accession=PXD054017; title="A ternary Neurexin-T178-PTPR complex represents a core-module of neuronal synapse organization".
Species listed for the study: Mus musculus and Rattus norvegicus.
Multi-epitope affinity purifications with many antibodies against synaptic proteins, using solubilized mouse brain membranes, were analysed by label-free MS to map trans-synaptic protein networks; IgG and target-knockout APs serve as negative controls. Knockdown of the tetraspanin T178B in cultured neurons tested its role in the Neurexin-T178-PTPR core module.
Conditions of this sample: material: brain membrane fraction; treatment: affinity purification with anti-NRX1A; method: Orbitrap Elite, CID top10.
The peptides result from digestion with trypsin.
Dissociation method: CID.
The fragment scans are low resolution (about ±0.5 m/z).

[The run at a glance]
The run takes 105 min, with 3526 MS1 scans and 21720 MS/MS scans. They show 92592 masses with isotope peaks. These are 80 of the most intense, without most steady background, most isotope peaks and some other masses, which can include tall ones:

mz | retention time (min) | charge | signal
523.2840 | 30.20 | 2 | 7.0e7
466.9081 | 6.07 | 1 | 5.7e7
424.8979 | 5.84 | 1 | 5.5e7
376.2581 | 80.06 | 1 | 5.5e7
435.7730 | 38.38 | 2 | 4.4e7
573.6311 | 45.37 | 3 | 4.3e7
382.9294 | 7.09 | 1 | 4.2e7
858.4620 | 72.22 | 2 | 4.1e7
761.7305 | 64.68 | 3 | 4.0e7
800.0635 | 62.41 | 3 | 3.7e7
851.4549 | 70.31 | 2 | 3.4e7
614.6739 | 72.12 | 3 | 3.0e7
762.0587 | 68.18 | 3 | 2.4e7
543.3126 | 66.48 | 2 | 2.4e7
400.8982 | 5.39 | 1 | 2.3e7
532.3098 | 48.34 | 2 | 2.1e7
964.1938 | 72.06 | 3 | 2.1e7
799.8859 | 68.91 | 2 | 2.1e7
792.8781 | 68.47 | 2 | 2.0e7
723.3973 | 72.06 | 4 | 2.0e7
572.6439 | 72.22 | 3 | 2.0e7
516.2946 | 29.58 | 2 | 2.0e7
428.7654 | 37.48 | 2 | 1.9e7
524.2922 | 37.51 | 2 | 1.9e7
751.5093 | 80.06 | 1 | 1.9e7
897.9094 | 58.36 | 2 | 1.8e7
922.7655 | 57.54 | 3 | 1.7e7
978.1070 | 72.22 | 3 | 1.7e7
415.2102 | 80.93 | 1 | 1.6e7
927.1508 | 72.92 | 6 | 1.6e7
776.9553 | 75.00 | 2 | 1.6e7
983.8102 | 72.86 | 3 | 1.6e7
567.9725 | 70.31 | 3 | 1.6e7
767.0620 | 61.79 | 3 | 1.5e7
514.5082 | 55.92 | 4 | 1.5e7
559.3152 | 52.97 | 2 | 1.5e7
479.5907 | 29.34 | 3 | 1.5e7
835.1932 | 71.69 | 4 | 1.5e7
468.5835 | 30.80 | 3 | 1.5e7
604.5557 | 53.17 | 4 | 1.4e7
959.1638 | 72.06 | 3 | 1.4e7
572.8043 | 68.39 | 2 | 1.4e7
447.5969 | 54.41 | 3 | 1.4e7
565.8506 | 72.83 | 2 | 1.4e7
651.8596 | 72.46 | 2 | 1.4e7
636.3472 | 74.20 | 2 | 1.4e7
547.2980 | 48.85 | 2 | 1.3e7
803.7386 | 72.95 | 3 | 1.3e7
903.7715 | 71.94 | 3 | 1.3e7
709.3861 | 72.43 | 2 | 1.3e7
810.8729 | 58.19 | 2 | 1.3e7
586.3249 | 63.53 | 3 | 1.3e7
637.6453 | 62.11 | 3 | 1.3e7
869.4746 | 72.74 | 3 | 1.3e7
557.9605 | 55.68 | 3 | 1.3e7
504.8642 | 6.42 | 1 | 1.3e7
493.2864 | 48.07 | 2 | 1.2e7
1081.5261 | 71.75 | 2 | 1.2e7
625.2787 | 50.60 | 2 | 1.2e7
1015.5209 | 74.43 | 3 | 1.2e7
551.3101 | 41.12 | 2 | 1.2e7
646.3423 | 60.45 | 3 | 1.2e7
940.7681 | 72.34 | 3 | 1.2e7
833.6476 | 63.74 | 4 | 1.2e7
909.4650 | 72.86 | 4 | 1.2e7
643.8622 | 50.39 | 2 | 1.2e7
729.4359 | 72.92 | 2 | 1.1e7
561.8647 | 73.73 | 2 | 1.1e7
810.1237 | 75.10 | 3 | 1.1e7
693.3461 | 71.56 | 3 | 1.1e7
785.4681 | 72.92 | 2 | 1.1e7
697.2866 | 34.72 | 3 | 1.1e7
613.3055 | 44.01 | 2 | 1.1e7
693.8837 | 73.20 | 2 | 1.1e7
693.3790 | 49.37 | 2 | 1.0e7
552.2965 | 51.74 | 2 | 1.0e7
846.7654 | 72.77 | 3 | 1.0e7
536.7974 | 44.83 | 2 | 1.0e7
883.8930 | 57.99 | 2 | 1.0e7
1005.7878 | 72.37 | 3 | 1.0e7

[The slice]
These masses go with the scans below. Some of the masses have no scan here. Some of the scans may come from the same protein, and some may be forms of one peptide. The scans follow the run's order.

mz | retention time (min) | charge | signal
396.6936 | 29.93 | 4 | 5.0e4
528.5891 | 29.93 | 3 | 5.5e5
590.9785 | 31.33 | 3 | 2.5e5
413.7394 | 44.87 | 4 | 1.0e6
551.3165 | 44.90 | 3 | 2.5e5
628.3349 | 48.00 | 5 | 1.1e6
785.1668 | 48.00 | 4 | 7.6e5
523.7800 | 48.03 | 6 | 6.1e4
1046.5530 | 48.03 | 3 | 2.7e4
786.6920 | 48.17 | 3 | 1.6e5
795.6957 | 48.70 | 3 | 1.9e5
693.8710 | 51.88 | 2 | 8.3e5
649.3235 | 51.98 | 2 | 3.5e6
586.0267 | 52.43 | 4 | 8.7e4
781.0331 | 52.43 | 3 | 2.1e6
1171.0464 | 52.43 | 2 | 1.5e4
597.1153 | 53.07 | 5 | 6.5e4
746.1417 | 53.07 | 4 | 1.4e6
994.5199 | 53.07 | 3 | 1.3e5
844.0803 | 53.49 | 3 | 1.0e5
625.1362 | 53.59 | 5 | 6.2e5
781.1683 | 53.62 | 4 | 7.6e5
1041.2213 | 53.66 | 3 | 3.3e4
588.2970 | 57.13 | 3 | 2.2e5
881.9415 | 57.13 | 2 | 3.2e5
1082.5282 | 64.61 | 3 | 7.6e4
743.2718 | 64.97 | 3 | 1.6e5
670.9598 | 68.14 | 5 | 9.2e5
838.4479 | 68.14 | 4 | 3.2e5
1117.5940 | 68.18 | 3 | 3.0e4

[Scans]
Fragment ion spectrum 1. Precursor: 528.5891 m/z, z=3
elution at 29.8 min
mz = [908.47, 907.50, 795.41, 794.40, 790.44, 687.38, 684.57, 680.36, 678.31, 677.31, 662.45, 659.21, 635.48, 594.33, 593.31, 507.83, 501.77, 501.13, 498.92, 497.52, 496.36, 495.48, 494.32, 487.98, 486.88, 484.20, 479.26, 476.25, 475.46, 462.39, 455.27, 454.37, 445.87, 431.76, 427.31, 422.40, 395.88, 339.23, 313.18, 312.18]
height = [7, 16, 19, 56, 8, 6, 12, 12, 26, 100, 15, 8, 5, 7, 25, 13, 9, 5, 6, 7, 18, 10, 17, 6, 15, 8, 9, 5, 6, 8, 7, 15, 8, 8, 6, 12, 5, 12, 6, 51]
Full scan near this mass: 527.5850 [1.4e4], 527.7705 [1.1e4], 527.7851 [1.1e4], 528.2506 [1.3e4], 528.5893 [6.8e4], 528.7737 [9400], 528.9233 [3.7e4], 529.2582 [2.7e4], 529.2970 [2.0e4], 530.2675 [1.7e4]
Ranked matches: {"RYSSVSNIYSDHR": "99%"}
Assignments: y2 312.18; y5^2+ 339.23; y6^2+ 395.88; y11^3+ 422.40; y3 427.31; b8^2+ 454.37; b4 494.32; y8^2+ 496.36; b5 593.31; b5 M+1 594.33; y5-H2O 659.21; y5 677.31; y5 M+1 678.31; b6 680.36; y6 790.44; b7 794.40; b7 M+1 795.41; b8 907.50; b8 M+1 908.47

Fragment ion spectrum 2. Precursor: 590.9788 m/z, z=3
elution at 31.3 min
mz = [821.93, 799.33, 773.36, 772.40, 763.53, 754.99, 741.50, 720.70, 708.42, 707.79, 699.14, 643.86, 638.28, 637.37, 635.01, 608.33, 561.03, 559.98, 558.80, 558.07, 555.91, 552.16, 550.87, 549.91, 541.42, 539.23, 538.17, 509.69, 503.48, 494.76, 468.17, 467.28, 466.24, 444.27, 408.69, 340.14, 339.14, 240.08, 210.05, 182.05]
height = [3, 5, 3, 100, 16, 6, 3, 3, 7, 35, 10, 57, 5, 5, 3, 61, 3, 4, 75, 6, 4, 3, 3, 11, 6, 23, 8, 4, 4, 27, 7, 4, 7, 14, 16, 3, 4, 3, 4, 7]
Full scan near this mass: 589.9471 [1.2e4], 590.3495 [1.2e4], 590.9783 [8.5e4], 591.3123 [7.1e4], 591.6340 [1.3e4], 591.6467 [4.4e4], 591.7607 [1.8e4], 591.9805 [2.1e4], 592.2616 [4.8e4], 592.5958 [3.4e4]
Ranked matches: {"QVEQAVQTAPYR[Methyl]GGPR": "65%", "QVEQAVQTAPYRGGPR[Methyl]": "15%", "something else": "20%"}
The site of the modification is ambiguous.
Assignments (first sequence): b2-H2O 210.05; b3-H2O 339.14; y7^2+ 408.69; y8^2+ 444.27; b4-NH3 468.17; y9^2+ 494.76; b5-NH3 or y5-NH3 539.23; y10-H2O^2+ 549.91; y10^2+ 558.80; y11^2+ or b11^2+ 608.33; b6-H2O 637.37; b6-NH3 638.28; y12^2+ 643.86; y13-H2O^2+ 699.14; y13^2+ 707.79; y14-H2O^2+ 763.53; y14^2+ 772.40; y15^2+ 821.93

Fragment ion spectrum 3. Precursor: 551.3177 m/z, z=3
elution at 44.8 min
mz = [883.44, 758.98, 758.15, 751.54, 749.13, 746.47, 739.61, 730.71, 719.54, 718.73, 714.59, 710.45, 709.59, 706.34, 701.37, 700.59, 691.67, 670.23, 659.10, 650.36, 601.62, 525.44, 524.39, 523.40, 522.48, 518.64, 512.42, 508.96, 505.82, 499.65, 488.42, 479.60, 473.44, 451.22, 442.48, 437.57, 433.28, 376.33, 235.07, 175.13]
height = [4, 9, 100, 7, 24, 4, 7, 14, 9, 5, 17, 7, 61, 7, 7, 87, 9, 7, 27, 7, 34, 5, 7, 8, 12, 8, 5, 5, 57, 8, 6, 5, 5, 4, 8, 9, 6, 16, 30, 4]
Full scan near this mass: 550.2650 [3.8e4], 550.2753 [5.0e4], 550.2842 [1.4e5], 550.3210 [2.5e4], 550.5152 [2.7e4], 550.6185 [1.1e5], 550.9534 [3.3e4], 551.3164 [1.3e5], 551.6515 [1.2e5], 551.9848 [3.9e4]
Ranked matches: {"HPTDLLSHPLPLRR": "99%"}
Assignments: y1 175.13; b2 235.07; y6^2+ 376.33; b4-H2O 433.28; y8^2+ 488.42; y13^3+ 505.82; y10^2+ 601.62; y11^2+ 659.10; y12-H2O^2+ 700.59; y12^2+ 709.59; b13-H2O^2+ 730.71; b13^2+ 739.61; b7-H2O 746.47; y13-H2O^2+ 749.13; y6 751.54; y13^2+ 758.15; b8-H2O 883.44

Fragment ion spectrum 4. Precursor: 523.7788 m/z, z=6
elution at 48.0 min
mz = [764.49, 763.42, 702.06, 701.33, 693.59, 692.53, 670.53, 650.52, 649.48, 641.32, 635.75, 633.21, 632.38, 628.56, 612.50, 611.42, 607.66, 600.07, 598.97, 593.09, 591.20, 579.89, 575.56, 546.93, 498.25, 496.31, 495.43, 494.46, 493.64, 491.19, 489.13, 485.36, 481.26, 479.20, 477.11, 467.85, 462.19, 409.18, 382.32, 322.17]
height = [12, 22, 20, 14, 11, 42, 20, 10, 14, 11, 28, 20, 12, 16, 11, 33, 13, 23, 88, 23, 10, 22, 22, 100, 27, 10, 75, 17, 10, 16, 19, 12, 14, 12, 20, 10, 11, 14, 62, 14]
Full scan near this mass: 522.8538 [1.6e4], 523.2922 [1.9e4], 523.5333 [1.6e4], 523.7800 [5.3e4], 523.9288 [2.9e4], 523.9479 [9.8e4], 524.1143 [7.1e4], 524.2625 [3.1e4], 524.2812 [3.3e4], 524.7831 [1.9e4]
Ranked matches: {"RDILITQM[Oxidation]GTAQGVGLKPGPVPEPGAEPHR": "90%"}
Assignments: y7^2+ 382.32; y3 409.18; b4-NH3 481.26; b8^2+ 494.46; y9^2+ 495.43; b4 498.25; y16^3+ 546.93; y18^3+ 598.97; b5 611.42; b5 M+1 612.50; y7 763.42; y7 M+1 764.49

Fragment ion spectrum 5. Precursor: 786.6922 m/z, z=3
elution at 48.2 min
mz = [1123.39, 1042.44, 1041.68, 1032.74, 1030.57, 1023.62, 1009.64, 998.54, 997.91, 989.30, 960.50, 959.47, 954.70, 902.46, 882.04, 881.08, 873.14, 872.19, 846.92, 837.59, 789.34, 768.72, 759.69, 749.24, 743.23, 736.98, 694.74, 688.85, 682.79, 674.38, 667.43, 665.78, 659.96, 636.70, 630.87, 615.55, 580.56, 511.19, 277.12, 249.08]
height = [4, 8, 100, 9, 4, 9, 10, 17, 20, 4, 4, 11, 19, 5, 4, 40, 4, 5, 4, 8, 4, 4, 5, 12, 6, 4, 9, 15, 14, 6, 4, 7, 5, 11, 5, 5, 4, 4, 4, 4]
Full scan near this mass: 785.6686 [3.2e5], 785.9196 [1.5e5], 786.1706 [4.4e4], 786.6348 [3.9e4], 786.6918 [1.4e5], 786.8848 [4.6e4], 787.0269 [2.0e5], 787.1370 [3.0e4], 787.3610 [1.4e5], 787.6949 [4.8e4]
Ranked matches: {"LYSSM[Oxidation]SDTNLAEAGLN[Deamidated]YHAQR": "95%"}
Assignments: a2 249.08; b2 277.12; y4 511.19; y10^2+ 580.56; y17^3+ 636.70; y18^3+ 665.78; b6-H2O 667.43; y5 674.38; y19-H2O^3+ 688.85; y19^3+ 694.74; y20^3+ 749.24; y6 789.34; y15^2+ 837.59; y16^2+ 881.08; y7 902.46; y17^2+ 954.70; y8 959.47; y8 M+1 960.50; y18^2+ 997.91; y9 1030.57; y19-H2O^2+ 1032.74; y19^2+ 1041.68

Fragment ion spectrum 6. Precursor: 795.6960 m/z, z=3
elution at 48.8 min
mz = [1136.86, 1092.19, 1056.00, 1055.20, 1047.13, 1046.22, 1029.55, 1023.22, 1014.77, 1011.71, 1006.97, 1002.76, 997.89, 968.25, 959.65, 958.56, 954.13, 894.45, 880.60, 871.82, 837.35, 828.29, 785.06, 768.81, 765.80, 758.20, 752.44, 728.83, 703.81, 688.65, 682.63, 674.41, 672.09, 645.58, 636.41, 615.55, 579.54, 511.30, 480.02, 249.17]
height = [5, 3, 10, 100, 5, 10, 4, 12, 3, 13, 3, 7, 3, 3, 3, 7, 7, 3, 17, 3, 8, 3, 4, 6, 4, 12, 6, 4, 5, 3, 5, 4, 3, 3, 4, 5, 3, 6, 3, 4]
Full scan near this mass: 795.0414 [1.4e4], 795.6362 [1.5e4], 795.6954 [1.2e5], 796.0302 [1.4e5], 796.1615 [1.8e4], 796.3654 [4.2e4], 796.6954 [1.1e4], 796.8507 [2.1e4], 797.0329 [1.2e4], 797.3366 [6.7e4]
Ranked matches: {"LYSS[Formyl]M[Oxidation]SDTNLAEAGLNYHAQR": "40%", "LYSSM[Oxidation]S[Formyl]DTNLAEAGLNYHAQR": "25%", "LYS[Formyl]SM[Oxidation]SDTNLAEAGLNYHAQR": "20%", "something else": "15%"}
The site of the modification is ambiguous.
Assignments (first sequence): a2 249.17; y4 511.30; y11^2+ 615.55; y12^2+ 672.09; y5 674.41; y13^2+ 728.83; y20^3+ 758.20; b7 828.29; y15^2+ 837.35; y16^2+ 880.60; y17^2+ 954.13; y8 958.56; y8 M+1 959.65; y18^2+ 1011.71; y9 1029.55; y19-H2O^2+ 1046.22; y19^2+ 1055.20; y20^2+ 1136.86

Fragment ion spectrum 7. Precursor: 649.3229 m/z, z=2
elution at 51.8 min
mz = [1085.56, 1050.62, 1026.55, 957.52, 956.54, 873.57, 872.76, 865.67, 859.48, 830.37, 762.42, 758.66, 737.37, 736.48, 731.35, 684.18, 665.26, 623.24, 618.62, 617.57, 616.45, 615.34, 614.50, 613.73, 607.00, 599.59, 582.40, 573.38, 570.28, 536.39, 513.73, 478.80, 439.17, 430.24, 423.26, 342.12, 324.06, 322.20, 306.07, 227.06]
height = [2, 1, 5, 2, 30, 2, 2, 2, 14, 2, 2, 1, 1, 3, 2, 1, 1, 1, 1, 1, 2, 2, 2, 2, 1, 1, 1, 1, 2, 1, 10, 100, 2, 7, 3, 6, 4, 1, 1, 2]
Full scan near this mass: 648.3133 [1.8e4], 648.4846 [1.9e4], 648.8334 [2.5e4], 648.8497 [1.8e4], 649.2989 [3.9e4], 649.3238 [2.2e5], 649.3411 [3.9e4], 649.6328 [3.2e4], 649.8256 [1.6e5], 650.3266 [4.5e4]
Ranked matches: {"DPEPPEPLTFR": "99%"}
Assignments: y2 322.20; b3-H2O 324.06; b3 342.12; y3 423.26; y7^2+ 430.24; y8^2+ 478.80; y5-NH3 616.45; b6 665.26; y7 859.48; y8 956.54; y8 M+1 957.52

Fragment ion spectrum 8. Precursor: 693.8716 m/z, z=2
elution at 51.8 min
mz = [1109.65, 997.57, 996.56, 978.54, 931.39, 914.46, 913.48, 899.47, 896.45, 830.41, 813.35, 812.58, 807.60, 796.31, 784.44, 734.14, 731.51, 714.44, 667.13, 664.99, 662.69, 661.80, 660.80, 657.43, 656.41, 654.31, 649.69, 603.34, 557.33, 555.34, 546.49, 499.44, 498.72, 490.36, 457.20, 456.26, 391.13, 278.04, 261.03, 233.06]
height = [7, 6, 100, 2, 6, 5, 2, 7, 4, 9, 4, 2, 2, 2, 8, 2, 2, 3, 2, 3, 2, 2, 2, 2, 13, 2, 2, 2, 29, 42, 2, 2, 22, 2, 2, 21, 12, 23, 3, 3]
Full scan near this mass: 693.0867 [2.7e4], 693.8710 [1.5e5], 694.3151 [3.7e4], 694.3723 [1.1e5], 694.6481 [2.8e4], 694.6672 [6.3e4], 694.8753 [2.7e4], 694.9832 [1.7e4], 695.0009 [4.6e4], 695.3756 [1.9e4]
Ranked matches: {"YNLPN[Deamidated]QVTPLAR": "98%"}
Assignments: b2-NH3 261.03; b2 278.04; b3 391.13; y4 456.26; y4 M+1 457.20; y9^2+ 498.72; y10^2+ 555.34; y5 557.33; y6 656.41; y6 M+1 657.43; b6-NH3 714.44; y7 784.44; b7-NH3 813.35; b7 830.41; y8 899.47; b8-NH3 914.46; b8 931.39; y9-H2O 978.54; y9 996.56; y9 M+1 997.57; y10 1109.65

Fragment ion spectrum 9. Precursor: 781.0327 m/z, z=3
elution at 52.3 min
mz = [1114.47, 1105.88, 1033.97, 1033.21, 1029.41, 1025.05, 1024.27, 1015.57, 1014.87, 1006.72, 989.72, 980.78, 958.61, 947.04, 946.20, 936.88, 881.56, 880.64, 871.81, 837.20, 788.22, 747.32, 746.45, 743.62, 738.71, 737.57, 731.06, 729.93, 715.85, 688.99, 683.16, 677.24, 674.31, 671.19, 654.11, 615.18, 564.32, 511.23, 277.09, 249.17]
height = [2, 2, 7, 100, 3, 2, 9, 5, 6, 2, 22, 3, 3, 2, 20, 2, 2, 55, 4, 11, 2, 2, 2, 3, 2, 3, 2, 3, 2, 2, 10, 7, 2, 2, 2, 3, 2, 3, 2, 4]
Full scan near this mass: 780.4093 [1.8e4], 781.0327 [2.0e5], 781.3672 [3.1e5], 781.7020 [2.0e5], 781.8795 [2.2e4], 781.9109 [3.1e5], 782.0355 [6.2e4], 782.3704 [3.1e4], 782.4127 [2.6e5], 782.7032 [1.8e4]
Relative to scan 5, the neutral mass is about 16.98 Da lighter. The peaks in common include scan 5's b2, y4, y5, y15^2+ and y16^2+. Shifted by that mass, divided by the ion's charge: scan 5's y17^2+ to 946.20, y18^2+ to 989.72, y19^2+ to 1033.21, y20^3+ to 743.62.
Ranked matches: {"LYSSMSDTNLAEAGLNYHAQR": "99%"}
Assignments: a2 249.17; b2 277.09; y4 511.23; y11^2+ 615.18; y5 674.31; b13-H2O^2+ or y19-H2O^3+ 683.16; y20^3+ 743.62; y6 788.22; y15^2+ 837.20; y16^2+ 880.64; y17^2+ 946.20; y8 958.61; y18^2+ 989.72; y19-H2O^2+ or y19-NH3^2+ 1024.27; y9 1029.41; y19^2+ 1033.21

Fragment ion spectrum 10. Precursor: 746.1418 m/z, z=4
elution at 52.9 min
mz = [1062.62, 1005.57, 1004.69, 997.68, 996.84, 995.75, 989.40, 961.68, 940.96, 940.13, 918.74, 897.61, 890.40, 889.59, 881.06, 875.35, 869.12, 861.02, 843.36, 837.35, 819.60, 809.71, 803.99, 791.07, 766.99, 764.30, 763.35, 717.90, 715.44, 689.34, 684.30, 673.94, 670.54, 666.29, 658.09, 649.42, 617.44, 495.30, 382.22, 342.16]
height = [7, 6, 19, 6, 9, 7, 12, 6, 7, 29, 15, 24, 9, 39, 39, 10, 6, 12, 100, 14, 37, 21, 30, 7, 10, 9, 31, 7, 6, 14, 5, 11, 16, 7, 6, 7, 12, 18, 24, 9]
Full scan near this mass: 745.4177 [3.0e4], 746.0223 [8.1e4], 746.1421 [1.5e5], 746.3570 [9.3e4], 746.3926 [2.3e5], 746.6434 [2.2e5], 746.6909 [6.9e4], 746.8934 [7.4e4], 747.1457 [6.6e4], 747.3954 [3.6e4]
Relative to scan 4, the neutral mass is about 156.09 Da lighter. Shared peaks include that scan's y7 and y7^2+. Moved by the same mass: that scan's b4 to 342.16 (b3 here).
Ranked matches: {"DILITQM[Oxidation]GTAQGVGLKPGPVPEPGAEPHR": "99%"}
Assignments: b3 342.16; y7^2+ 382.22; y9^2+ or b9^2+ 495.30; y13^2+ 670.54; b6 684.30; y22^3+ 717.90; y7 763.35; y7 M+1 764.30; y23^3+ 766.99; y15^2+ 791.07; y24^3+ 809.71; y16^2+ 819.60; y25^3+ 843.36; y17^2+ 869.12; y26^3+ 881.06; y18^2+ 897.61; y27^3+ 918.74; y19^2+ 961.68; y9 or b9 989.40; y20^2+ or b20^2+ 996.84

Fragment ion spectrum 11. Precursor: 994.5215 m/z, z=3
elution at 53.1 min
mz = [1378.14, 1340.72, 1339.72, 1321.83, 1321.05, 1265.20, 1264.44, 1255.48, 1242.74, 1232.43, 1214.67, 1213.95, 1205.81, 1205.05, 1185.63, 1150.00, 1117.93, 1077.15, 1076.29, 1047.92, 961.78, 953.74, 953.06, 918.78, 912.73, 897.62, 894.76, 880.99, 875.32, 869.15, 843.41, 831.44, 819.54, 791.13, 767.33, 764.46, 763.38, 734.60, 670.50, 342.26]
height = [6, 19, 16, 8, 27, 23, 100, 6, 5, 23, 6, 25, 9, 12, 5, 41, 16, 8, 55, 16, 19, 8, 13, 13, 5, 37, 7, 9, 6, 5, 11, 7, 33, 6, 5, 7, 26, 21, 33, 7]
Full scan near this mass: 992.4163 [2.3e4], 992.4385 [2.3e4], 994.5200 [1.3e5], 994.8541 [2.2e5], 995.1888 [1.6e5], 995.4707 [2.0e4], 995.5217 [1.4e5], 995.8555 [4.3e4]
Same neutral mass as scan 10, at another charge and at about the same time. The peaks in common include scan 10's y15^2+, y16^2+, y17^2+, y18^2+, y19^2+, y25^3+, y26^3+ and y27^3+.
Ranked matches: {"DILITQM[Oxidation]GTAQGVGLKPGPVPEPGAEPHR": "99%"}
Assignments: b3 342.26; y13^2+ 670.50; y14^2+ 734.60; y7 763.38; y7 M+1 764.46; y15^2+ 791.13; y16^2+ 819.54; b7 831.44; y25^3+ 843.41; y17^2+ 869.15; y26^3+ 880.99; y18^2+ 897.62; y27^3+ 918.78; y19^2+ 961.78; y21^2+ 1047.92; y22^2+ 1076.29; y23^2+ 1150.00; y11 1185.63; y24-H2O^2+ or y24-NH3^2+ 1205.05; y24^2+ or b25-H2O^2+ 1213.95; y12 1242.74; y25^2+ 1264.44; y26^2+ 1321.05; y13 1339.72

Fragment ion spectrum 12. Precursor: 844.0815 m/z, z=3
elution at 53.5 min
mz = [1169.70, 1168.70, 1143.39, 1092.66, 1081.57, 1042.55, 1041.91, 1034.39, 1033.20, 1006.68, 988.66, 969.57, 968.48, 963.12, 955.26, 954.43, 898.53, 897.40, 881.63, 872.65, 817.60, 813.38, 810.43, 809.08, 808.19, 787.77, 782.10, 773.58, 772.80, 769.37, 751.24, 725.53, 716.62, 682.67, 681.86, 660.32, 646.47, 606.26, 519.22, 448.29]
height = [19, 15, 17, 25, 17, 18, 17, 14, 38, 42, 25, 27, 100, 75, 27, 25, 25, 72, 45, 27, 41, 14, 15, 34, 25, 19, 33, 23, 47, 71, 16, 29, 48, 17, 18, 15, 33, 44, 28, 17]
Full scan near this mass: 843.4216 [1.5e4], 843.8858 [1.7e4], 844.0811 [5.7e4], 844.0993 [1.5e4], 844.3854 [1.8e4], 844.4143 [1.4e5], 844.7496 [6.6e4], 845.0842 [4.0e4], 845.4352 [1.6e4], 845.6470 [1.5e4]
Ranked matches: {"YGPR[Methyl]GDAVGFQEASLAQYSATTAR": "70%", "YGPRGD[Methyl]AVGFQEASLAQYSATTAR": "10%", "something else": "20%"}
The site of the modification is ambiguous.
Assignments (first sequence): y4 448.29; y5 519.22; y6 606.26; b12^2+ 646.47; b6 660.32; b13^2+ 681.86; b14^2+ 725.53; y7-H2O 751.24; y7 769.37; b15-H2O^2+ 772.80; b15^2+ 782.10; b8-NH3 or y15-H2O^2+ 813.38; b16^2+ 817.60; b17^2+ 881.63; y8 897.40; y8 M+1 898.53; b18-NH3^2+ or b18-H2O^2+ 954.43; b18^2+ 963.12; y9 968.48; y9 M+1 969.57; b19^2+ 1006.68; b20-H2O^2+ 1033.20; b20^2+ 1041.91; y10 1081.57; b21^2+ 1092.66; b22^2+ 1143.39; y11 1168.70; b23-H2O^2+ 1169.70

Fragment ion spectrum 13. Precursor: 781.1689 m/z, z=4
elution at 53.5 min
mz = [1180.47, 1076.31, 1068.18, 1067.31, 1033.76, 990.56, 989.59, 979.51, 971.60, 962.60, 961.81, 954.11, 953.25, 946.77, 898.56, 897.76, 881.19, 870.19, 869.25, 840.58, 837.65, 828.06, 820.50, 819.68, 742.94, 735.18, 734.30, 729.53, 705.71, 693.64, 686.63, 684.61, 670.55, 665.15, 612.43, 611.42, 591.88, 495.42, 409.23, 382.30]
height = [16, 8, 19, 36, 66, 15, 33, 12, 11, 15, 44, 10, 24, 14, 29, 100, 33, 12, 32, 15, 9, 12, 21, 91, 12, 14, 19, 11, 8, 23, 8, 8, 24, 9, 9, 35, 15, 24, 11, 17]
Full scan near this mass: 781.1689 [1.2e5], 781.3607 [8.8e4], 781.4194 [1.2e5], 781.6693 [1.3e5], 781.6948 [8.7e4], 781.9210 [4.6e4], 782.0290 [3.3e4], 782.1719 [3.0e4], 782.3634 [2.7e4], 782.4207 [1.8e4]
Against scan 4, this peptide measures about 15.98 Da lighter. Shared peaks include scan 4's b5, y3, y7^2+ and y9^2+.
Ranked matches: {"RDILITQMGTAQGVGLKPGPVPEPGAEPHR": "90%"}
Assignments: y7^2+ 382.30; y3 409.23; y9^2+ 495.42; b5 611.42; b5 M+1 612.43; b12^2+ or y20^3+ 665.15; y13^2+ 670.55; b13^2+ 693.64; b14^2+ 742.94; y16^2+ or b24^3+ 819.68; b16^2+ 828.06; b7 840.58; y17^2+ 869.25; y18^2+ 897.76; y19^2+ 961.81; b8 971.60; y9 989.59; y9 M+1 990.56; b21^2+ 1067.31; y22^2+ 1076.31; b23^2+ 1180.47

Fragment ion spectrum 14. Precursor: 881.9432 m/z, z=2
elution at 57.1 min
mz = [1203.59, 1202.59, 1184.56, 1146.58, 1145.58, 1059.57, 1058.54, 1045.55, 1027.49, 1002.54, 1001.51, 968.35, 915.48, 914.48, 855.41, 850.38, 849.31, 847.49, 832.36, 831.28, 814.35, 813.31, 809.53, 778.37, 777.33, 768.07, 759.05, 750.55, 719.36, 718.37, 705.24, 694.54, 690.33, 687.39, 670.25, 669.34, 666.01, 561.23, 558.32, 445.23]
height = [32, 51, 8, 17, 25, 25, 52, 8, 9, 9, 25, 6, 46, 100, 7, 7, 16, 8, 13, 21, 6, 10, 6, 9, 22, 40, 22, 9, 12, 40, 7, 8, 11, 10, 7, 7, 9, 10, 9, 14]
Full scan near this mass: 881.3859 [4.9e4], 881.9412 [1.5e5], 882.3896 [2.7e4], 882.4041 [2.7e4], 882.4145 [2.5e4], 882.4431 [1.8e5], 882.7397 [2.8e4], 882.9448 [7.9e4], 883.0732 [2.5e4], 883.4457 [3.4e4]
Ranked matches: {"LDFGQGSGSPVC[Carbamidomethyl]LAQVK": "99%"}
Assignments: y4 445.23; y5 558.32; b5 561.23; y13^2+ 666.01; b7-H2O 687.39; y14^2+ 694.54; b7 705.24; y6 718.37; y6 M+1 719.36; y15-H2O^2+ 759.05; y15^2+ 768.07; b9-H2O 831.28; b9 849.31; b9 M+1 850.38; y8 914.48; y8 M+1 915.48; y9 1001.51; y9 M+1 1002.54; b11-H2O 1027.49; b11 1045.55; y10 1058.54; y10 M+1 1059.57; y11 1145.58; y11 M+1 1146.58; y12-H2O 1184.56; y12 1202.59; y12 M+1 1203.59

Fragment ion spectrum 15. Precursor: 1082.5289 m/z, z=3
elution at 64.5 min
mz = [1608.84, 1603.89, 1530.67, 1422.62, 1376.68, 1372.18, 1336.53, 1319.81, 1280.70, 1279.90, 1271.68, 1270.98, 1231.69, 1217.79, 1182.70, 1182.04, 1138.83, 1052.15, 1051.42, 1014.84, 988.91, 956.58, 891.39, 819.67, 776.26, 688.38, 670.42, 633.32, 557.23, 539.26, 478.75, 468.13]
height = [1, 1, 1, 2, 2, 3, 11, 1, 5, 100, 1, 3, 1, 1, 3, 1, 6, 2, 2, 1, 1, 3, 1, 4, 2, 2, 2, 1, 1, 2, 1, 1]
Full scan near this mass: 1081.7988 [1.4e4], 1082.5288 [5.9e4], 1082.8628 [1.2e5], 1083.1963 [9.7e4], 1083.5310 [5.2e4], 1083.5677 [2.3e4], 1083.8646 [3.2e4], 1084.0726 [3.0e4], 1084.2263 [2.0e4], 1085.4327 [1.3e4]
Ranked matches: {"SVTDTALPGQSSGPFYSPRDPEPPEPLTFR": "90%"}
Assignments: b7-H2O 670.42; y13^2+ 776.26; y14^2+ 819.67; y8 956.58; y20^2+ 1138.83; y10 1182.70; y23^2+ 1279.90; y24^2+ 1336.53; b16 1608.84

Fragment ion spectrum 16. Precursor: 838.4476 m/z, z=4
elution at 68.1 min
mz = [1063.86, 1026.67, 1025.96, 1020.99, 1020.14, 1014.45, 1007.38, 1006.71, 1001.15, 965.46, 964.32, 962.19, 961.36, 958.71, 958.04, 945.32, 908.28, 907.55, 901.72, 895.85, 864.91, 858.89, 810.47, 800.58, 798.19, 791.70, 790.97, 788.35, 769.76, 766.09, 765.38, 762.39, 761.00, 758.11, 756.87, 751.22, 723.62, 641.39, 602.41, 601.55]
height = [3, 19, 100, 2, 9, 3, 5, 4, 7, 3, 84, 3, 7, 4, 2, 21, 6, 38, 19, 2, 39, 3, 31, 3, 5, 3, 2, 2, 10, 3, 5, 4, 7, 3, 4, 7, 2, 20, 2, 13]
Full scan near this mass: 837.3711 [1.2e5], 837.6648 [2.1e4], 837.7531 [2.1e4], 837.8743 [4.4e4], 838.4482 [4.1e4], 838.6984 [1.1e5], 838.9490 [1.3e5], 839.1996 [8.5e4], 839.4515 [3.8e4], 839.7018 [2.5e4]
Ranked matches: {"YLGQGLQYGSFTDLRHPTDLLSHPLPLRR": "99%"}
Assignments: y10^2+ 601.55; y16^3+ 641.39; y21^3+ 810.47; y22^3+ 864.91; y23^3+ 907.55; y24^3+ 945.32; y27^3+ 1025.96

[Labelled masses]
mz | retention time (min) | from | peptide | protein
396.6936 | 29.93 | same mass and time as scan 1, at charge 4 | RYSSVSNIYSDHR | Bsn
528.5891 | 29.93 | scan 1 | RYSSVSNIYSDHR | Bsn
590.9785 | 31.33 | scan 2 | QVEQAVQTAPYR[Methyl]GGPR (site uncertain) | Bsn
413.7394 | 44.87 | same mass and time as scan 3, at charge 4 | HPTDLLSHPLPLRR | Bsn
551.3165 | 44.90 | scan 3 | HPTDLLSHPLPLRR | Bsn
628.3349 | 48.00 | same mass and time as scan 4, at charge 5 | RDILITQM[Oxidation]GTAQGVGLKPGPVPEPGAEPHR | Bsn
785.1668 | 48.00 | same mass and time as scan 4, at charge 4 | RDILITQM[Oxidation]GTAQGVGLKPGPVPEPGAEPHR | Bsn
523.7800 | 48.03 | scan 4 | RDILITQM[Oxidation]GTAQGVGLKPGPVPEPGAEPHR | Bsn
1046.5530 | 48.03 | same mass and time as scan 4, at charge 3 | RDILITQM[Oxidation]GTAQGVGLKPGPVPEPGAEPHR | Bsn
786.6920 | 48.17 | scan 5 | LYSSM[Oxidation]SDTNLAEAGLN[Deamidated]YHAQR | Bsn
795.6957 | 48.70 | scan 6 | LYSS[Formyl]M[Oxidation]SDTNLAEAGLNYHAQR (site uncertain) | Bsn
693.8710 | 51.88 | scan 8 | YNLPN[Deamidated]QVTPLAR | Bsn
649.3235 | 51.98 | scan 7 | DPEPPEPLTFR | Bsn
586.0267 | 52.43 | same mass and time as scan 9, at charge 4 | LYSSMSDTNLAEAGLNYHAQR | Bsn
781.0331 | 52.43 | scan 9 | LYSSMSDTNLAEAGLNYHAQR | Bsn
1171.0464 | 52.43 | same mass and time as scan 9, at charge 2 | LYSSMSDTNLAEAGLNYHAQR | Bsn
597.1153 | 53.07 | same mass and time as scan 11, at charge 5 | DILITQM[Oxidation]GTAQGVGLKPGPVPEPGAEPHR | Bsn
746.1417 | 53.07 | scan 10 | DILITQM[Oxidation]GTAQGVGLKPGPVPEPGAEPHR | Bsn
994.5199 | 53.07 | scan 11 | DILITQM[Oxidation]GTAQGVGLKPGPVPEPGAEPHR | Bsn
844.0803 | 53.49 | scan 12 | YGPR[Methyl]GDAVGFQEASLAQYSATTAR (uncertain) | Bsn, if the peptide is right
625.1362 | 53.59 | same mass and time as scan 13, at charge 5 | RDILITQMGTAQGVGLKPGPVPEPGAEPHR | Bsn
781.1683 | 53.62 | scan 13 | RDILITQMGTAQGVGLKPGPVPEPGAEPHR | Bsn
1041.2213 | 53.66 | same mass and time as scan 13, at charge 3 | RDILITQMGTAQGVGLKPGPVPEPGAEPHR | Bsn
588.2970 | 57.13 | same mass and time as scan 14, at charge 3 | LDFGQGSGSPVC[Carbamidomethyl]LAQVK | Bsn
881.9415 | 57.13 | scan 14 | LDFGQGSGSPVC[Carbamidomethyl]LAQVK | Bsn
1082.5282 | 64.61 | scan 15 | SVTDTALPGQSSGPFYSPRDPEPPEPLTFR | Bsn
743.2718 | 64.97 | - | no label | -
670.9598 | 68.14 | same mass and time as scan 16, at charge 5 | YLGQGLQYGSFTDLRHPTDLLSHPLPLRR | Bsn
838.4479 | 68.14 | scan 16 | YLGQGLQYGSFTDLRHPTDLLSHPLPLRR | Bsn
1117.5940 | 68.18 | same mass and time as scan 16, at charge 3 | YLGQGLQYGSFTDLRHPTDLLSHPLPLRR | Bsn

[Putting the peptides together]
- Scans 1, 2, 3, 4, 5, 6, 7, 8, 9, 10, 11, 13, 14, 15 and 16: 11 peptides of Protein bassoon (Bsn, O88737). These scans cover residues 1764-1796, 1807-1848, 1932-1961, 1985-2005 and 2037-2077 of its 3942 residues. Scan 12 may belong here too.